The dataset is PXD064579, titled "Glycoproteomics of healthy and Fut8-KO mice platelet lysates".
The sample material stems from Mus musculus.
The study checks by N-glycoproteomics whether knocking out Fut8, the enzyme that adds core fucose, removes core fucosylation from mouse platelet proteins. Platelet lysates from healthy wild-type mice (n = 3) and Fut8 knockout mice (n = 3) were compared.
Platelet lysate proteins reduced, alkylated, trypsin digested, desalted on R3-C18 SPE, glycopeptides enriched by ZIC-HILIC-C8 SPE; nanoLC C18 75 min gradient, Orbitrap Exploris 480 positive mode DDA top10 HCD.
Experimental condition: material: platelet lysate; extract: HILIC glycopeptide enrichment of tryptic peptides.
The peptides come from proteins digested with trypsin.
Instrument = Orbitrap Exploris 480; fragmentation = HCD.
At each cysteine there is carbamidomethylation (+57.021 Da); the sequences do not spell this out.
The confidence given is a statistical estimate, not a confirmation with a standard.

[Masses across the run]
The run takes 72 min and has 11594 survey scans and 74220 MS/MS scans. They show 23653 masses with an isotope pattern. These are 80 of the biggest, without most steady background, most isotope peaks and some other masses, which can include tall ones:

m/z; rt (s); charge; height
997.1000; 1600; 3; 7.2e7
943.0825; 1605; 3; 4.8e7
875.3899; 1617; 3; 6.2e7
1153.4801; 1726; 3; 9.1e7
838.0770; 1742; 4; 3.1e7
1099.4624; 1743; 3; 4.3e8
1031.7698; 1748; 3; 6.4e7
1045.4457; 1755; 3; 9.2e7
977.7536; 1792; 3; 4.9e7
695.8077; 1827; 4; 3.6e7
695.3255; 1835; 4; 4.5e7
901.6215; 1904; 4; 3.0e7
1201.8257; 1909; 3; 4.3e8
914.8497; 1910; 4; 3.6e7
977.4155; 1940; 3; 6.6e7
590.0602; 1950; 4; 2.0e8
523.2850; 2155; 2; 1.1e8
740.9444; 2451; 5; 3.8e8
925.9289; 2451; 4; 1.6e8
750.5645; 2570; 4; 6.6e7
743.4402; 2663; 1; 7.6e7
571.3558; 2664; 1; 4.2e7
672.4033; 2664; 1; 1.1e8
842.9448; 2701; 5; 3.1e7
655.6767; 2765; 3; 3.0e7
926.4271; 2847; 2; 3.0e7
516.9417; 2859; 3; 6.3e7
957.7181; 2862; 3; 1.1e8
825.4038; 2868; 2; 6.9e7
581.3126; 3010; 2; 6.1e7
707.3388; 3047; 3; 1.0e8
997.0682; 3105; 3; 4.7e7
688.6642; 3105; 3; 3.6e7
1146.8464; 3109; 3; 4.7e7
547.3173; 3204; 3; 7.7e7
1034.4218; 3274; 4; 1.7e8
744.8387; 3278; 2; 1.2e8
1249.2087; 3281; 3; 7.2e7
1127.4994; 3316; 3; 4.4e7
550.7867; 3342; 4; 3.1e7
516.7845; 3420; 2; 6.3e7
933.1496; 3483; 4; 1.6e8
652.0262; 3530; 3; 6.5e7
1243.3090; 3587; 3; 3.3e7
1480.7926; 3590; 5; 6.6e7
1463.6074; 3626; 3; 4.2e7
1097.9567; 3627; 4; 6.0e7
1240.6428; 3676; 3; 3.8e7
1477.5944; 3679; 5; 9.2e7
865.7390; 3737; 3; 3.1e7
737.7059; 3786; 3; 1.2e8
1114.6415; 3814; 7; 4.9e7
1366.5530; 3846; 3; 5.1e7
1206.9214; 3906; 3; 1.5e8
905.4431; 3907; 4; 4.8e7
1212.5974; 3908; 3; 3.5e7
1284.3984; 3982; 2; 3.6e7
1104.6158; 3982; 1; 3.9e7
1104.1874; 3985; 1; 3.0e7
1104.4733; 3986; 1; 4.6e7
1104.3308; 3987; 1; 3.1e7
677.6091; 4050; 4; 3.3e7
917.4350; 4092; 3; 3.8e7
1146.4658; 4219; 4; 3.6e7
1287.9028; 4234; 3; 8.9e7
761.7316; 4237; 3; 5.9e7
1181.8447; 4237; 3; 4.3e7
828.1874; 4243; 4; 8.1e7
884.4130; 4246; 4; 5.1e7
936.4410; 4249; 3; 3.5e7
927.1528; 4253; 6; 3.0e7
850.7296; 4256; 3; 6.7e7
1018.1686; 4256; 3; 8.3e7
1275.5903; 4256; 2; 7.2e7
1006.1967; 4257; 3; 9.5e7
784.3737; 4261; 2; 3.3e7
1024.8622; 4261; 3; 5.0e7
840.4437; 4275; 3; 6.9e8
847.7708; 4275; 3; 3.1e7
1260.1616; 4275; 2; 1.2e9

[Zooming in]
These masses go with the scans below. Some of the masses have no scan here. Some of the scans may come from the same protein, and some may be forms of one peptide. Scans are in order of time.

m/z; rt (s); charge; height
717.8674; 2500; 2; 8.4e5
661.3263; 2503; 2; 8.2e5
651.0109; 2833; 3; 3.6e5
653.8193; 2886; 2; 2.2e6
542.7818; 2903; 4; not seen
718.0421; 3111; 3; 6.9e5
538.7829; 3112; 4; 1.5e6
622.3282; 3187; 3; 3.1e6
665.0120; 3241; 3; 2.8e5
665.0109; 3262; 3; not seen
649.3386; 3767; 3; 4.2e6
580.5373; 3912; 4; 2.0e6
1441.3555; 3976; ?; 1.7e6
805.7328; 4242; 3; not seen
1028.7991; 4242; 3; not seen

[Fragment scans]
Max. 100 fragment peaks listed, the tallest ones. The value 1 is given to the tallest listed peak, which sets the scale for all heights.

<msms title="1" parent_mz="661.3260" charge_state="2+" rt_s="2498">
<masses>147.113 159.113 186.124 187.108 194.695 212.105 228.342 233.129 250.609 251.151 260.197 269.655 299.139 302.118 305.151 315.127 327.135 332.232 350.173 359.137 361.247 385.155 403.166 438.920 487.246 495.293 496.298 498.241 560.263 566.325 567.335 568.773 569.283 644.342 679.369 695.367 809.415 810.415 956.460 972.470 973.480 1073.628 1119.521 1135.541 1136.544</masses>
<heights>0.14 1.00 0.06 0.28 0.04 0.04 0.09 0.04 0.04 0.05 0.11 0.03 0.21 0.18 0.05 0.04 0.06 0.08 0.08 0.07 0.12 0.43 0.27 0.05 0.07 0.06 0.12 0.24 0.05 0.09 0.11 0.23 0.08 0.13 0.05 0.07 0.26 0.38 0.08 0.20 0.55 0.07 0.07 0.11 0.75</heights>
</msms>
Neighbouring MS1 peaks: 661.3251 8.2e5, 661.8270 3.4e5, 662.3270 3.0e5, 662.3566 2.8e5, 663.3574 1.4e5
What it could be:
* SVYYNEAYGKK (near certain, 99%)
From: Tubulin beta-1 chain (Tubb1, A2AQ07)
Assigned peaks: a2 (159.113), b2 (187.108), y7 (809.415), y8 (972.470), y1 (147.113), y9 (1135.541), y5 (566.325), y3 (332.232), b3 (350.173), y6 (695.367), y4 (495.293)

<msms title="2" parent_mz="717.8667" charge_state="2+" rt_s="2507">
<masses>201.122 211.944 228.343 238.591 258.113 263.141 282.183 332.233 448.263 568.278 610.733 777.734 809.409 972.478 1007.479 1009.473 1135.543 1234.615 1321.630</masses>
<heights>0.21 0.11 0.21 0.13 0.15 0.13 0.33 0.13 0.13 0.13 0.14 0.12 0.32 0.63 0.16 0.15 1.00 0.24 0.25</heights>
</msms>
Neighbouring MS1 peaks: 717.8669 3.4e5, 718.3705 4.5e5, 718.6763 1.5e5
Against scan 1, this peptide measures about 113.08 Da heavier. The peaks in common include that scan's y3, y7, y8 and y9.
What it could be:
* ISVYYNEAYGKK (near certain, 99%)
From: Tubulin beta-1 chain (Tubb1, A2AQ07)
Assigned peaks: y9 (1135.543), y8 (972.478), b3-18 (282.183), y7 (809.409), y11 (1321.630), y10 (1234.615), b2 (201.122), internal VY (263.141), y3 (332.233), y9^2 (568.278)

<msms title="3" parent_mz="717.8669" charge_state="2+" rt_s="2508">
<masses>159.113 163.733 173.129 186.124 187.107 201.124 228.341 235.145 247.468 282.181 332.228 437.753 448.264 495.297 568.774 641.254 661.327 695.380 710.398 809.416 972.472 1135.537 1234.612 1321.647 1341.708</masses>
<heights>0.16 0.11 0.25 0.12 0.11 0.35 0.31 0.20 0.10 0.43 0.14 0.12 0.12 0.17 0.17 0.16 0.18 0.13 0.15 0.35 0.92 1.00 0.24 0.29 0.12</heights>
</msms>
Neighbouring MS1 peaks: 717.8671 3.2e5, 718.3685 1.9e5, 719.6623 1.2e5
The same precursor as scan 2 and at about the same time. Recurring here: that scan's b2, y3, y7, y8, y9, y10 and y11.
What it could be:
* ISVYYNEAYGKK (near certain, 99%)
From: Tubulin beta-1 chain (Tubb1, A2AQ07)
Assigned peaks: y9 (1135.537), y8 (972.472), b3-18 (282.181), y7 (809.416), b2 (201.124), y11 (1321.647), a2 (173.129), y10 (1234.612), y11^2 (661.327), y4 (495.297), internal SV-28 (159.113), y3 (332.228), y6 (695.380), internal GK (186.124), internal SV (187.107)

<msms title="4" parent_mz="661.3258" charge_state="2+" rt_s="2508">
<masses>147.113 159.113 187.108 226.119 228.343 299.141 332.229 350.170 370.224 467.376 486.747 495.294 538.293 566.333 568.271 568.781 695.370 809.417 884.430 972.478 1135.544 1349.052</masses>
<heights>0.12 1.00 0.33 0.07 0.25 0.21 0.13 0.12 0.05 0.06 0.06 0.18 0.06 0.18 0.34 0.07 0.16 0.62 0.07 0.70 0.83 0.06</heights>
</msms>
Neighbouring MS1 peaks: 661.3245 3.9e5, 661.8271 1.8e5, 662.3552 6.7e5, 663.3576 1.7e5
The same precursor as scan 1 and at about the same time. Shared peaks include that scan's y1, y3, y4, y5, y6, y7, y8 and y9.
What it could be:
* SVYYNEAYGKK (near certain, 99%)
From: Tubulin beta-1 chain (Tubb1, A2AQ07)
Assigned peaks: a2 (159.113), y9 (1135.544), y8 (972.478), y7 (809.417), y9^2 (568.271), b2 (187.108), y5 (566.333), y4 (495.294), y6 (695.370), y3 (332.229), y1 (147.113), b3 (350.170), y8^2 (486.747)

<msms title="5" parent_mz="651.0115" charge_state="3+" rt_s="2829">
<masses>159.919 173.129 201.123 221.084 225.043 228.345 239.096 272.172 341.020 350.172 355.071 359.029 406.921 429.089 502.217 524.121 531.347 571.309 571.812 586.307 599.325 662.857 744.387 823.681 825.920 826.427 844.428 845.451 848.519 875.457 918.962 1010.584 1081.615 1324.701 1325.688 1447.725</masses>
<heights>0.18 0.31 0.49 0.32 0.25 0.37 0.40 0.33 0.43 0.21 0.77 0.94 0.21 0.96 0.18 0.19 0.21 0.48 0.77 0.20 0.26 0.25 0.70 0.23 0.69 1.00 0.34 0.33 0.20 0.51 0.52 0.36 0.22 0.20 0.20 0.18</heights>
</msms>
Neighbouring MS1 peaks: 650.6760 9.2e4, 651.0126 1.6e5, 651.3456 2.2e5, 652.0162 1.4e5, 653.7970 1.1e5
What it could be:
* ISVYYNEAYGKKYVPR at M+1 (near certain, 99%)
From: Tubulin beta-1 chain (Tubb1, A2AQ07)
Assigned peaks: y13^2 13C (826.427), y12^2 (744.387), y13^2 (825.920), y15^2 (918.962), y14^2 (875.457), b2 (201.123), y8 (1010.584), y2 (272.172), a2 (173.129), y11^2 (662.857), y9 (1081.615), internal SVY (350.172), y11 (1324.701)

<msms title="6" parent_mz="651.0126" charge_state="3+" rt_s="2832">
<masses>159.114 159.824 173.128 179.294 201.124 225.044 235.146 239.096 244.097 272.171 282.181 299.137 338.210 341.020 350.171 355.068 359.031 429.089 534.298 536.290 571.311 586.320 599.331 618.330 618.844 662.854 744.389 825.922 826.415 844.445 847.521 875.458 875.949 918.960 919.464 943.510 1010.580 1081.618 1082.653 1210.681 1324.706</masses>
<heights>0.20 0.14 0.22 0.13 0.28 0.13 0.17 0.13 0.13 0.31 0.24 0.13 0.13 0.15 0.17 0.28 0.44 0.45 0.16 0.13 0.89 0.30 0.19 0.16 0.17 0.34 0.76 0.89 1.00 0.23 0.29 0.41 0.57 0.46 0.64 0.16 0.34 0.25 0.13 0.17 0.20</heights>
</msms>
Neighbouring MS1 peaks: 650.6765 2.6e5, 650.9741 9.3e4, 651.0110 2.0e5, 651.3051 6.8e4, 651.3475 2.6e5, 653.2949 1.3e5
What it could be:
* ISVYYNEAYGKKYVPR at M+1 (near certain, 99%)
From: Tubulin beta-1 chain (Tubb1, A2AQ07)
Assigned peaks: y13^2 (825.922), y12^2 (744.389), y15^2 13C (919.464), y15^2 (918.960), y14^2 (875.458), y8 (1010.580), y11^2 (662.854), y2 (272.171), y7 (847.521), b2 (201.124), y9 (1081.618), b3-18 (282.181), a2 (173.128), y11 (1324.706), y10 (1210.681), internal SVY (350.171), y4 (534.298)

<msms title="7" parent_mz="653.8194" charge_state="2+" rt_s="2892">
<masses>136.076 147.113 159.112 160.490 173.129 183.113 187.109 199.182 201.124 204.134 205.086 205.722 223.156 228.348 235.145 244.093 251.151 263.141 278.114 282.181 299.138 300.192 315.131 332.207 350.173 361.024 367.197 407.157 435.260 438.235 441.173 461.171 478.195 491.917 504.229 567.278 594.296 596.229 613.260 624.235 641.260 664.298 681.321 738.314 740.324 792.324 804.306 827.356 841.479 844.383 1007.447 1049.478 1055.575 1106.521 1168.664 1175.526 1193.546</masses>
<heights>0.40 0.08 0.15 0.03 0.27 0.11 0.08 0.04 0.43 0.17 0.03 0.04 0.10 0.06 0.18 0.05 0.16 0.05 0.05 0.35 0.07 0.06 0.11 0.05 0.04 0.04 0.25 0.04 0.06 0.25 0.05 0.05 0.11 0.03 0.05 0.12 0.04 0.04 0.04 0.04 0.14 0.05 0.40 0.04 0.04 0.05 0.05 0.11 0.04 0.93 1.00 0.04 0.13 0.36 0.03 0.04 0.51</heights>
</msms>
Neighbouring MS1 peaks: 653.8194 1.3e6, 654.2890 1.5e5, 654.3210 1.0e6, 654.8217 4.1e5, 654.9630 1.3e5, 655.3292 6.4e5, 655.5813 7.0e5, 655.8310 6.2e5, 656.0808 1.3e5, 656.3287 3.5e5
Against scan 2, this peptide measures about 128.09 Da lighter. Shared peaks include that scan's b2. Moved by the same mass, divided by the ion's charge: scan 2's y3 to 204.134 (y2 here), y7 to 681.321 (y6 here), y8 to 844.383 (y7 here), y9 to 1007.447 (y8 here), y9^2 to 504.229 (y8^2 here).
What it could be:
* ISVYYNEAYGK (near certain, 99%)
From: Tubulin beta-1 chain (Tubb1, A2AQ07)
Assigned peaks: y8 (1007.447), y7 (844.383), y10 (1193.546), b2 (201.124), y6 (681.321), immonium Y (136.076), y9 (1106.521), b3-18 (282.181), a2 (173.129), y3 (367.197), y4 (438.235), internal VY-28 (235.145), y2 (204.134), y5 (567.278), b2-18 (183.113), y7-17 (827.356), internal YNEA (478.195), internal NEA (315.131), y1 (147.113), y2-17 (187.109), b3 (300.192), y6-17 (664.298), y8^2 (504.229), internal YN (278.114), internal NE (244.093), internal VY (263.141), internal YNE (407.157), y3-17 (350.173)

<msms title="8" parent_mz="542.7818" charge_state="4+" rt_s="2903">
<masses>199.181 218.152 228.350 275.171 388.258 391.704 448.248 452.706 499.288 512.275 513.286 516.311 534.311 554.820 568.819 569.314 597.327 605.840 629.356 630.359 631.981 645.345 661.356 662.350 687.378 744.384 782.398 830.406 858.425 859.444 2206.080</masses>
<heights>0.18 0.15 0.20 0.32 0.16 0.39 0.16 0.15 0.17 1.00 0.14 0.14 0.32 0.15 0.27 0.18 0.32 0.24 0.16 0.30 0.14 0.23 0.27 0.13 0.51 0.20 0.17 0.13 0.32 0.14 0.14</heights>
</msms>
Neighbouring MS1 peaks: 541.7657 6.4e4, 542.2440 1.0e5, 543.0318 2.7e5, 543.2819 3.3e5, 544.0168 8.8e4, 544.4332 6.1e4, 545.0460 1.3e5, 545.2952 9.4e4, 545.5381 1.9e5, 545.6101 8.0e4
What it could be:
* M[Oxidation]REIVHIQIGQCGNQIGAK (near certain, 98%)
From: Tubulin beta-1 chain (Tubb1, A2AQ07)
Assigned peaks: b8^2 (512.275), y7 (687.378), b6^2 (391.704), y3 (275.171), b10^2 (597.327), y6 (630.359), b11^2 (661.356), b9^2 (568.819), b5 (645.345), b6 (782.398), y5-17 (499.288), y4 (388.258), b7^2 (448.248), y2 (218.152), b16^3 (631.981), y5 (516.311)

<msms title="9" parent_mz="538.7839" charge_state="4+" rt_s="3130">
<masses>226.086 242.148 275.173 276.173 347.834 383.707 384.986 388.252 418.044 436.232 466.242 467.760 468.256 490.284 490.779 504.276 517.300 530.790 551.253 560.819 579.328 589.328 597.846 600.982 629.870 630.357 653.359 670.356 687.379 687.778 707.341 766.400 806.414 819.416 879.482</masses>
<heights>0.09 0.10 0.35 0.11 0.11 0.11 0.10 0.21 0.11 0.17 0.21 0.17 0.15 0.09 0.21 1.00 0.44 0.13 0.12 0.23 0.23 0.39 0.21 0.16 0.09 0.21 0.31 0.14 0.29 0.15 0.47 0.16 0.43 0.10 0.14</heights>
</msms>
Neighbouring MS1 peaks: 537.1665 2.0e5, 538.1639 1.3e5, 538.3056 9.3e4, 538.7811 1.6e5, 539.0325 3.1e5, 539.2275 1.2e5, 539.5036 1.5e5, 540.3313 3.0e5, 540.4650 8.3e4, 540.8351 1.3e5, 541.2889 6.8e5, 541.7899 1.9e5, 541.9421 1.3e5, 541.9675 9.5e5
Against scan 8, the neutral mass is about 15.99 Da lighter. Recurring here: that scan's y3, y4, y6 and y7. Moved by the same mass, divided by the ion's charge: scan 8's b6 to 766.400, b6^2 to 383.707, b8^2 to 504.276, b9^2 to 560.819, b10^2 to 589.328.
What it could be:
* MREIVHIQIGQCGNQIGAK (near certain, 99%)
From: Tubulin beta-1 chain (Tubb1, A2AQ07)
Assigned peaks: b8^2 (504.276), b10^2 (589.328), y3 (275.173), b11^2 (653.359), y7 (687.379), b9^2 (560.819), y4 (388.252), y6 (630.357), b6 (766.400), b7 (879.482), y7-17 (670.356), b6^2 (383.707), internal IQ (242.148)

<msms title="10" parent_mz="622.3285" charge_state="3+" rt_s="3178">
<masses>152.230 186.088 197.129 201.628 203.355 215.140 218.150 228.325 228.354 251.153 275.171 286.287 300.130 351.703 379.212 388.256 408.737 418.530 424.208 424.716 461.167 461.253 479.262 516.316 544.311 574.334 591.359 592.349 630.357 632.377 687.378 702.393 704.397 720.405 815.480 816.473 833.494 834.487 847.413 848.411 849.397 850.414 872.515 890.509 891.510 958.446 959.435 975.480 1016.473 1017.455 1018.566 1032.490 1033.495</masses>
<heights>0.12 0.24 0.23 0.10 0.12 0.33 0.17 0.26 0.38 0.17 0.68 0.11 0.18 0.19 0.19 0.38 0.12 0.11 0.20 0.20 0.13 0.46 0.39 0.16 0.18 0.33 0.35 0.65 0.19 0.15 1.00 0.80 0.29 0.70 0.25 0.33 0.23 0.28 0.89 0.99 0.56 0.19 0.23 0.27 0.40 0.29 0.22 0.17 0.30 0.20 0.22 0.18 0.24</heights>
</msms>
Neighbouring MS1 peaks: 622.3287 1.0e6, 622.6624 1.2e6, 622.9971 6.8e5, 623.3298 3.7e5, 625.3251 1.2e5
Relative to scan 9, this peptide measures about 287.14 Da lighter. The peaks in common include that scan's y3, y4, y6 and y7. Moved by the same mass: scan 9's b6 to 479.262 (b4 here), b7 to 592.349 (b5 here).
What it could be:
* EIVHIQIGQCGNQIGAK (near certain, 99%)
From: Tubulin beta-1 chain (Tubb1, A2AQ07)
Assigned peaks: y7 (687.378), y8 (847.413), b6-18 (702.393), b6 (720.405), y3 (275.171), b5 (592.349), b4-18 (461.253), b4 (479.262), y4 (388.256), a2 (215.140), b7-17 (816.473), b5-18 (574.334), y9-17 (958.446), b8 (890.509), b7-18 (815.480), internal GQ (186.088), b7 (833.494), b9 (1018.566), y8^2 (424.208), b6-18^2 (351.703), internal HIQ (379.212), y6 (630.357), y10 (1032.490), internal GNQ (300.130), y9 (975.480), y2 (218.150), internal HI (251.153), y5 (516.316), b7-17^2 (408.737)

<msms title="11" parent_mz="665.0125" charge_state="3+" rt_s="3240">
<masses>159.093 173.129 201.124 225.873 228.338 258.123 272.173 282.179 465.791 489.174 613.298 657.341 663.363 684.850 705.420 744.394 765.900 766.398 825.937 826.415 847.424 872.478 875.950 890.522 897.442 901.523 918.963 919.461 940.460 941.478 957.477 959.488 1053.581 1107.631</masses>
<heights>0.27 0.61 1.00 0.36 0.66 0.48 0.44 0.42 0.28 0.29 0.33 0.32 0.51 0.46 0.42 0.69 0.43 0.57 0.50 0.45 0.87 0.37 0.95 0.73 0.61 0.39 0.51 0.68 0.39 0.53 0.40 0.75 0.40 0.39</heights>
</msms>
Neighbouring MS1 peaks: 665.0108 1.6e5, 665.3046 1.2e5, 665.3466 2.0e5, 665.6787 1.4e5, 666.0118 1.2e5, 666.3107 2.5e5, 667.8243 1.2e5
What it could be:
* ISVYYNEAYGK[Carbamyl]KYVPR (long shot, 20%)
* ISVYYNEAYGKK[Carbamyl]YVPR (long shot, 15%)
From: Tubulin beta-1 chain (Tubb1, A2AQ07), if the peptide is right
Assigned peaks, assuming the first: b2 (201.124), y13^2 (847.424), y7 (890.522), a2 (173.129), y12^2 13C (766.398), y2 (272.173), y12^2 (765.900), b3-18 (282.179), y8 (1053.581)

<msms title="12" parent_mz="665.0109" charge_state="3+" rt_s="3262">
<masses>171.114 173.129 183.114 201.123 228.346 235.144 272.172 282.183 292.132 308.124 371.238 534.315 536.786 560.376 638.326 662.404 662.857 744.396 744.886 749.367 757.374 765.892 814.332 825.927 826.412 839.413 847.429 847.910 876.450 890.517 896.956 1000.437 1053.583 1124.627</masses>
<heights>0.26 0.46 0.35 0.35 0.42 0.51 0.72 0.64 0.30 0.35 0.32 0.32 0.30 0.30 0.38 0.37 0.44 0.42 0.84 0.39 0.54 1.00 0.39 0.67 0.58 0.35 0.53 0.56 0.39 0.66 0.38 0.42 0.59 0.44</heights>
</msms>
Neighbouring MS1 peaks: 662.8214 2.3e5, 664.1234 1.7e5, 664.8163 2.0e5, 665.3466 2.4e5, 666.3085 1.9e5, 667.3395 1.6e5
Relative to scan 3, the neutral mass is about 558.29 Da heavier. Recurring here: scan 3's b2. Shifted by that mass: scan 3's y3 to 890.517 (y7 here), y4 to 1053.583 (y8 here).
What it could be:
* ISVYYNEAYGK[Carbamyl]KYVPR (likely, 70%)
* ISVYYNEAYGKK[Carbamyl]YVPR (long shot, 15%)
From: Tubulin beta-1 chain (Tubb1, A2AQ07)
Assigned peaks, assuming the first: y12^2 (765.892), y2 (272.172), y7 (890.517), b3-18 (282.183), y8 (1053.583), y12-17^2 (757.374), y13^2 (847.429), a2 (173.129), y9 (1124.627), y14^2 (896.956), y5 (662.404), b2 (201.123), b2-18 (183.114), y3 (371.238), internal AYG (292.132)

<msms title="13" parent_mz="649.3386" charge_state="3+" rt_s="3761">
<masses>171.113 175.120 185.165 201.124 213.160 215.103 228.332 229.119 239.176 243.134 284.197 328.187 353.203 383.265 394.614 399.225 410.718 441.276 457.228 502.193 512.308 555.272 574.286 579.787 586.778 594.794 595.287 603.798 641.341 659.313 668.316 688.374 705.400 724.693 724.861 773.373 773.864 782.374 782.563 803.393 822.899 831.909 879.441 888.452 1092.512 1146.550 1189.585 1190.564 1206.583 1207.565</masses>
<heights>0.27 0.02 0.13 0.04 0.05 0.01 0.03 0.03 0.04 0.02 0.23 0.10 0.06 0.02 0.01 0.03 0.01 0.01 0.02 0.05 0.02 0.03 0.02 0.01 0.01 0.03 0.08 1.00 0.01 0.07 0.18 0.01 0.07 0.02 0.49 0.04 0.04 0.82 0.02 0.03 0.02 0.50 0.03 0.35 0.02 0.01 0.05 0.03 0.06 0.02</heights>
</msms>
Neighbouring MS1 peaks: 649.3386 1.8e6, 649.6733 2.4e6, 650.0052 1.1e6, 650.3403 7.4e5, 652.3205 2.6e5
What it could be:
* AVLVDLEPGTMDSIRSSR (near certain, 99%)
From: Tubulin beta-1 chain (Tubb1, A2AQ07)
Assigned peaks: y11^2 (603.798), y14^2 (782.374), y15^2 (831.909), y13^2 (724.861), y16^2 (888.452), b2 (171.113), b3 (284.197), y12^2 (668.316), internal VL-28 (185.165), internal LVD (328.187), y11-17^2 (595.287), y12-18^2 (659.313), y6 (705.400), y6^2 (353.203), y11 (1206.583), internal VL (213.160), internal PGTMD (502.193), internal SI (201.124), y14-18^2 (773.373), y14-17^2 (773.864), y10^2 (555.272), y11-18^2 (594.794), internal DL (229.119), y7-17 (803.393), y16-18^2 (879.441), b4 (383.265), internal VDLE (457.228), y15-18^2 (822.899), y1 (175.120), y10-17 (1092.512), internal LE (243.134), y6-17 (688.374), internal VD (215.103), y7^2 (410.718)

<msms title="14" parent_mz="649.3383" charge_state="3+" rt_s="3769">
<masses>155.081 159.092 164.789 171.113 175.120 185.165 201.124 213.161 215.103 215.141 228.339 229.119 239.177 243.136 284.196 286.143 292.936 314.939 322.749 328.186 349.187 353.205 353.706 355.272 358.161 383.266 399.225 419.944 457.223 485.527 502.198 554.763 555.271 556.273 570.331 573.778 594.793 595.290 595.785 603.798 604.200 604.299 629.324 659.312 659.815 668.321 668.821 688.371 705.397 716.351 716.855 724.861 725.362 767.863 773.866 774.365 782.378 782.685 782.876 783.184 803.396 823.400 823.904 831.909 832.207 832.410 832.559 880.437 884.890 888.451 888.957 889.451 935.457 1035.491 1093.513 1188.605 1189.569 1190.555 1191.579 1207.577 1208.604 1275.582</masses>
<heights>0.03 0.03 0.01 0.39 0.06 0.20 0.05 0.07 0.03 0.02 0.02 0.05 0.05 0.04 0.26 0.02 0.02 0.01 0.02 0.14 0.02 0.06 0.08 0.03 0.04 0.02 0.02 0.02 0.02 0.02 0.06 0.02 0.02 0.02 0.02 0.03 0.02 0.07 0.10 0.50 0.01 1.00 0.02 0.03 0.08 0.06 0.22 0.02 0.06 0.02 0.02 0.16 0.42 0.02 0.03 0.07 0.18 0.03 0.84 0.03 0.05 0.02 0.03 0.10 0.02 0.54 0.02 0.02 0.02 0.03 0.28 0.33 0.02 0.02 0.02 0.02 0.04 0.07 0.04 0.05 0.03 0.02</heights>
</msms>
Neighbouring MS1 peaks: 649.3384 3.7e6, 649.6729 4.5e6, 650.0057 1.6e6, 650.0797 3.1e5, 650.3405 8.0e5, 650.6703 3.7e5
The same precursor as scan 13 and at about the same time. The peaks in common include that scan's y6^2, y10^2, y11^2, y12^2, y13^2, y14^2, y15^2 and y16^2.
What it could be:
* AVLVDLEPGTMDSIRSSR (near certain, 99%)
From: Tubulin beta-1 chain (Tubb1, A2AQ07)
Assigned peaks: y11^2 (603.798), b2 (171.113), b3 (284.196), y14^2 (782.378), y13^2 (724.861), internal LVD (328.186), y15^2 (831.909), y11-17^2 (595.290), y6 (705.397), y12^2 (668.321), internal PGTMD (502.198), y6^2 (353.205), y1 (175.120), y7-17 (803.396), y11-17 (1189.569), internal DLE (358.161), y14-17^2 (773.866), y15-17^2 13C (823.904), a4 (355.272), y12-18^2 (659.312), y16^2 (888.451), y11-18^2 (594.793), b4 (383.266), y6-17 (688.371), y3 (349.187), y10^2 (555.271), y13-17^2 13C (716.855), y13-17^2 (716.351), y9-17 (1035.491), y15-17^2 (823.400)

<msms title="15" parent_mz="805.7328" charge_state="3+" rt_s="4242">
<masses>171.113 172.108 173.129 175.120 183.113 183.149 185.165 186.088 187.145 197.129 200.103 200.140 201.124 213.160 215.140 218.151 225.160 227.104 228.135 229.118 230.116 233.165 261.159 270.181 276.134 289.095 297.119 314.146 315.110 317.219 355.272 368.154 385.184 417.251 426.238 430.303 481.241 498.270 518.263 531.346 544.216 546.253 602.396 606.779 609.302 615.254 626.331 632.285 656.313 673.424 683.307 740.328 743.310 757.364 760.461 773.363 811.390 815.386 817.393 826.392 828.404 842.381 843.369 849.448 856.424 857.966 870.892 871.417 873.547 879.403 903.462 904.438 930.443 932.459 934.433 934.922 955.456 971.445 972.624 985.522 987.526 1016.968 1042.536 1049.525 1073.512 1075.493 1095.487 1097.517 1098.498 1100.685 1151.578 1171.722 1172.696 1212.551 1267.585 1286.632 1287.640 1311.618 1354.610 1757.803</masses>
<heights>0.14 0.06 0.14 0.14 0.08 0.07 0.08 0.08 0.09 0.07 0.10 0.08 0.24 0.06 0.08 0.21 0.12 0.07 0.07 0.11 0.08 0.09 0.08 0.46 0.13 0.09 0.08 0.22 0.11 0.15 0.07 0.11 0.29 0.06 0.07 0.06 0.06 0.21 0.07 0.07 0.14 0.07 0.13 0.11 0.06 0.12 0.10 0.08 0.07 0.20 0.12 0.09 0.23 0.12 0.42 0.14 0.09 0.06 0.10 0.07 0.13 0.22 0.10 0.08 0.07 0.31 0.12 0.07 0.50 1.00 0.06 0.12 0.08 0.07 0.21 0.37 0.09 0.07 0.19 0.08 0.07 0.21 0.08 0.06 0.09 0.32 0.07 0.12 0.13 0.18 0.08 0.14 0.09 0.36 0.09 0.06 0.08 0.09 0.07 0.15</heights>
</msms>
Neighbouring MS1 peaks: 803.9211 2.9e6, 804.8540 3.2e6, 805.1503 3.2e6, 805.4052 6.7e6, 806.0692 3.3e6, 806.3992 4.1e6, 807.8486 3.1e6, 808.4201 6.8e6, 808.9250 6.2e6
What it could be:
* LGVLFQPDSFVHGNSGAGNNWAK (near certain, 99%)
From: Tubulin beta-1 chain (Tubb1, A2AQ07)
Assigned peaks: y17^2 (879.403), b3 (270.181), y18-17^2 (934.922), y12 (1212.551), y11 (1075.493), y2-17 (201.124), y19^2 (1016.968), y18-18^2 (934.433), y2 (218.151), y17 (1757.803), y15^2 (773.363), b2 (171.113), y17-17^2 (870.892), y12^2 (606.779), y8 (817.393), y13 (1311.618), y20^2 (1073.512), internal GAG (186.088), y2-18 (200.140), internal PDSFV (546.253), y13^2 (656.313), internal GVLF (417.251)

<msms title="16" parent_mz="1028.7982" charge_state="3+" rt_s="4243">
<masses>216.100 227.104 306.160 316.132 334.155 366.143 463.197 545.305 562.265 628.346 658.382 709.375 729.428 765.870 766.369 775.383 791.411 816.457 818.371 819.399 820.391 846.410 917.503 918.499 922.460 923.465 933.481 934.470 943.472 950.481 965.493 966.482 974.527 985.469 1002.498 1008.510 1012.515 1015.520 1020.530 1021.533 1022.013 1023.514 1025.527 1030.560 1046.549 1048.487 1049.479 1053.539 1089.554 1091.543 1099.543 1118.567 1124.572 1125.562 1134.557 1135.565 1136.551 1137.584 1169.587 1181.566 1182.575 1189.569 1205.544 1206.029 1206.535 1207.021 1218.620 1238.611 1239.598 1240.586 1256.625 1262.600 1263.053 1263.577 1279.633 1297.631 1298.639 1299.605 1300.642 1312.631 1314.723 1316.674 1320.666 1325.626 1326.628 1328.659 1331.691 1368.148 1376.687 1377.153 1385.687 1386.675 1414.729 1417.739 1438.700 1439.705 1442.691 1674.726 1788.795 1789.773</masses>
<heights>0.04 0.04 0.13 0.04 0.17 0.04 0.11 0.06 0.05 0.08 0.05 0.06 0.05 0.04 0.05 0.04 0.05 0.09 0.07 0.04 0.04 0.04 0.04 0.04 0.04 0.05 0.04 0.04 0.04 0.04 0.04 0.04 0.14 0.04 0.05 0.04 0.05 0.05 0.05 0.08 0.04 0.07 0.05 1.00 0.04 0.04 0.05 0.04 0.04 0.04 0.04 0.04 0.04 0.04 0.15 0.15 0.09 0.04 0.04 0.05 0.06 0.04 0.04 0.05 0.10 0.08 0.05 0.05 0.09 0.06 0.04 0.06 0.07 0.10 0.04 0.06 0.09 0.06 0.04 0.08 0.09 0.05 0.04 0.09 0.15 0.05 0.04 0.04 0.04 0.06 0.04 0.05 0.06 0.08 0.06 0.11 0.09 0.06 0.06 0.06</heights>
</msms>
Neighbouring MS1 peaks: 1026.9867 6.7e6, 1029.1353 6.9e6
What it could be:
* FWEVIGEEHGIDCAGSYCGTSALQLER (very likely, 90%)
From: Tubulin beta-1 chain (Tubb1, A2AQ07)
Assigned peaks: b2 (334.155), y10 13C (1135.565), y10 (1134.557), y9 (974.527), a2 (306.160), b3 (463.197), y7 (816.457), b11 13C (1298.639), b11 (1297.631), y4 (545.305), b4 (562.265), y5 (658.382), y6 (729.428), y8 13C (918.499), y8 (917.503)

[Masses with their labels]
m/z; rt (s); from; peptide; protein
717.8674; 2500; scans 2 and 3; ISVYYNEAYGKK; Tubb1
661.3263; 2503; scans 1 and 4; SVYYNEAYGKK; Tubb1
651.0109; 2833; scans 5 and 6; ISVYYNEAYGKKYVPR at M+1; Tubb1
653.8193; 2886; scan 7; ISVYYNEAYGK; Tubb1
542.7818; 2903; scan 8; M[Oxidation]REIVHIQIGQCGNQIGAK; Tubb1
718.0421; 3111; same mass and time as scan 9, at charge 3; MREIVHIQIGQCGNQIGAK; Tubb1
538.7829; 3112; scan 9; MREIVHIQIGQCGNQIGAK; Tubb1
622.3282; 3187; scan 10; EIVHIQIGQCGNQIGAK; Tubb1
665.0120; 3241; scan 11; ISVYYNEAYGK[Carbamyl]KYVPR (only a guess); Tubb1, if the peptide is right
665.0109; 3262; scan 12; ISVYYNEAYGK[Carbamyl]KYVPR (site uncertain); Tubb1
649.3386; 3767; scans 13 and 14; AVLVDLEPGTMDSIRSSR; Tubb1
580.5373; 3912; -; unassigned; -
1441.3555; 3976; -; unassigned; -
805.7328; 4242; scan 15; LGVLFQPDSFVHGNSGAGNNWAK; Tubb1
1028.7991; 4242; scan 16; FWEVIGEEHGIDCAGSYCGTSALQLER; Tubb1

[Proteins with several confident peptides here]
- Scans 1, 2, 3, 4, 5, 6, 7, 8, 9, 10, 12, 13, 14, 15 and 16: 9 peptides of Tubulin beta-1 chain (Tubb1, A2AQ07). These scans cover residues 1-103 of its 451 residues. Scan 11 may belong here too.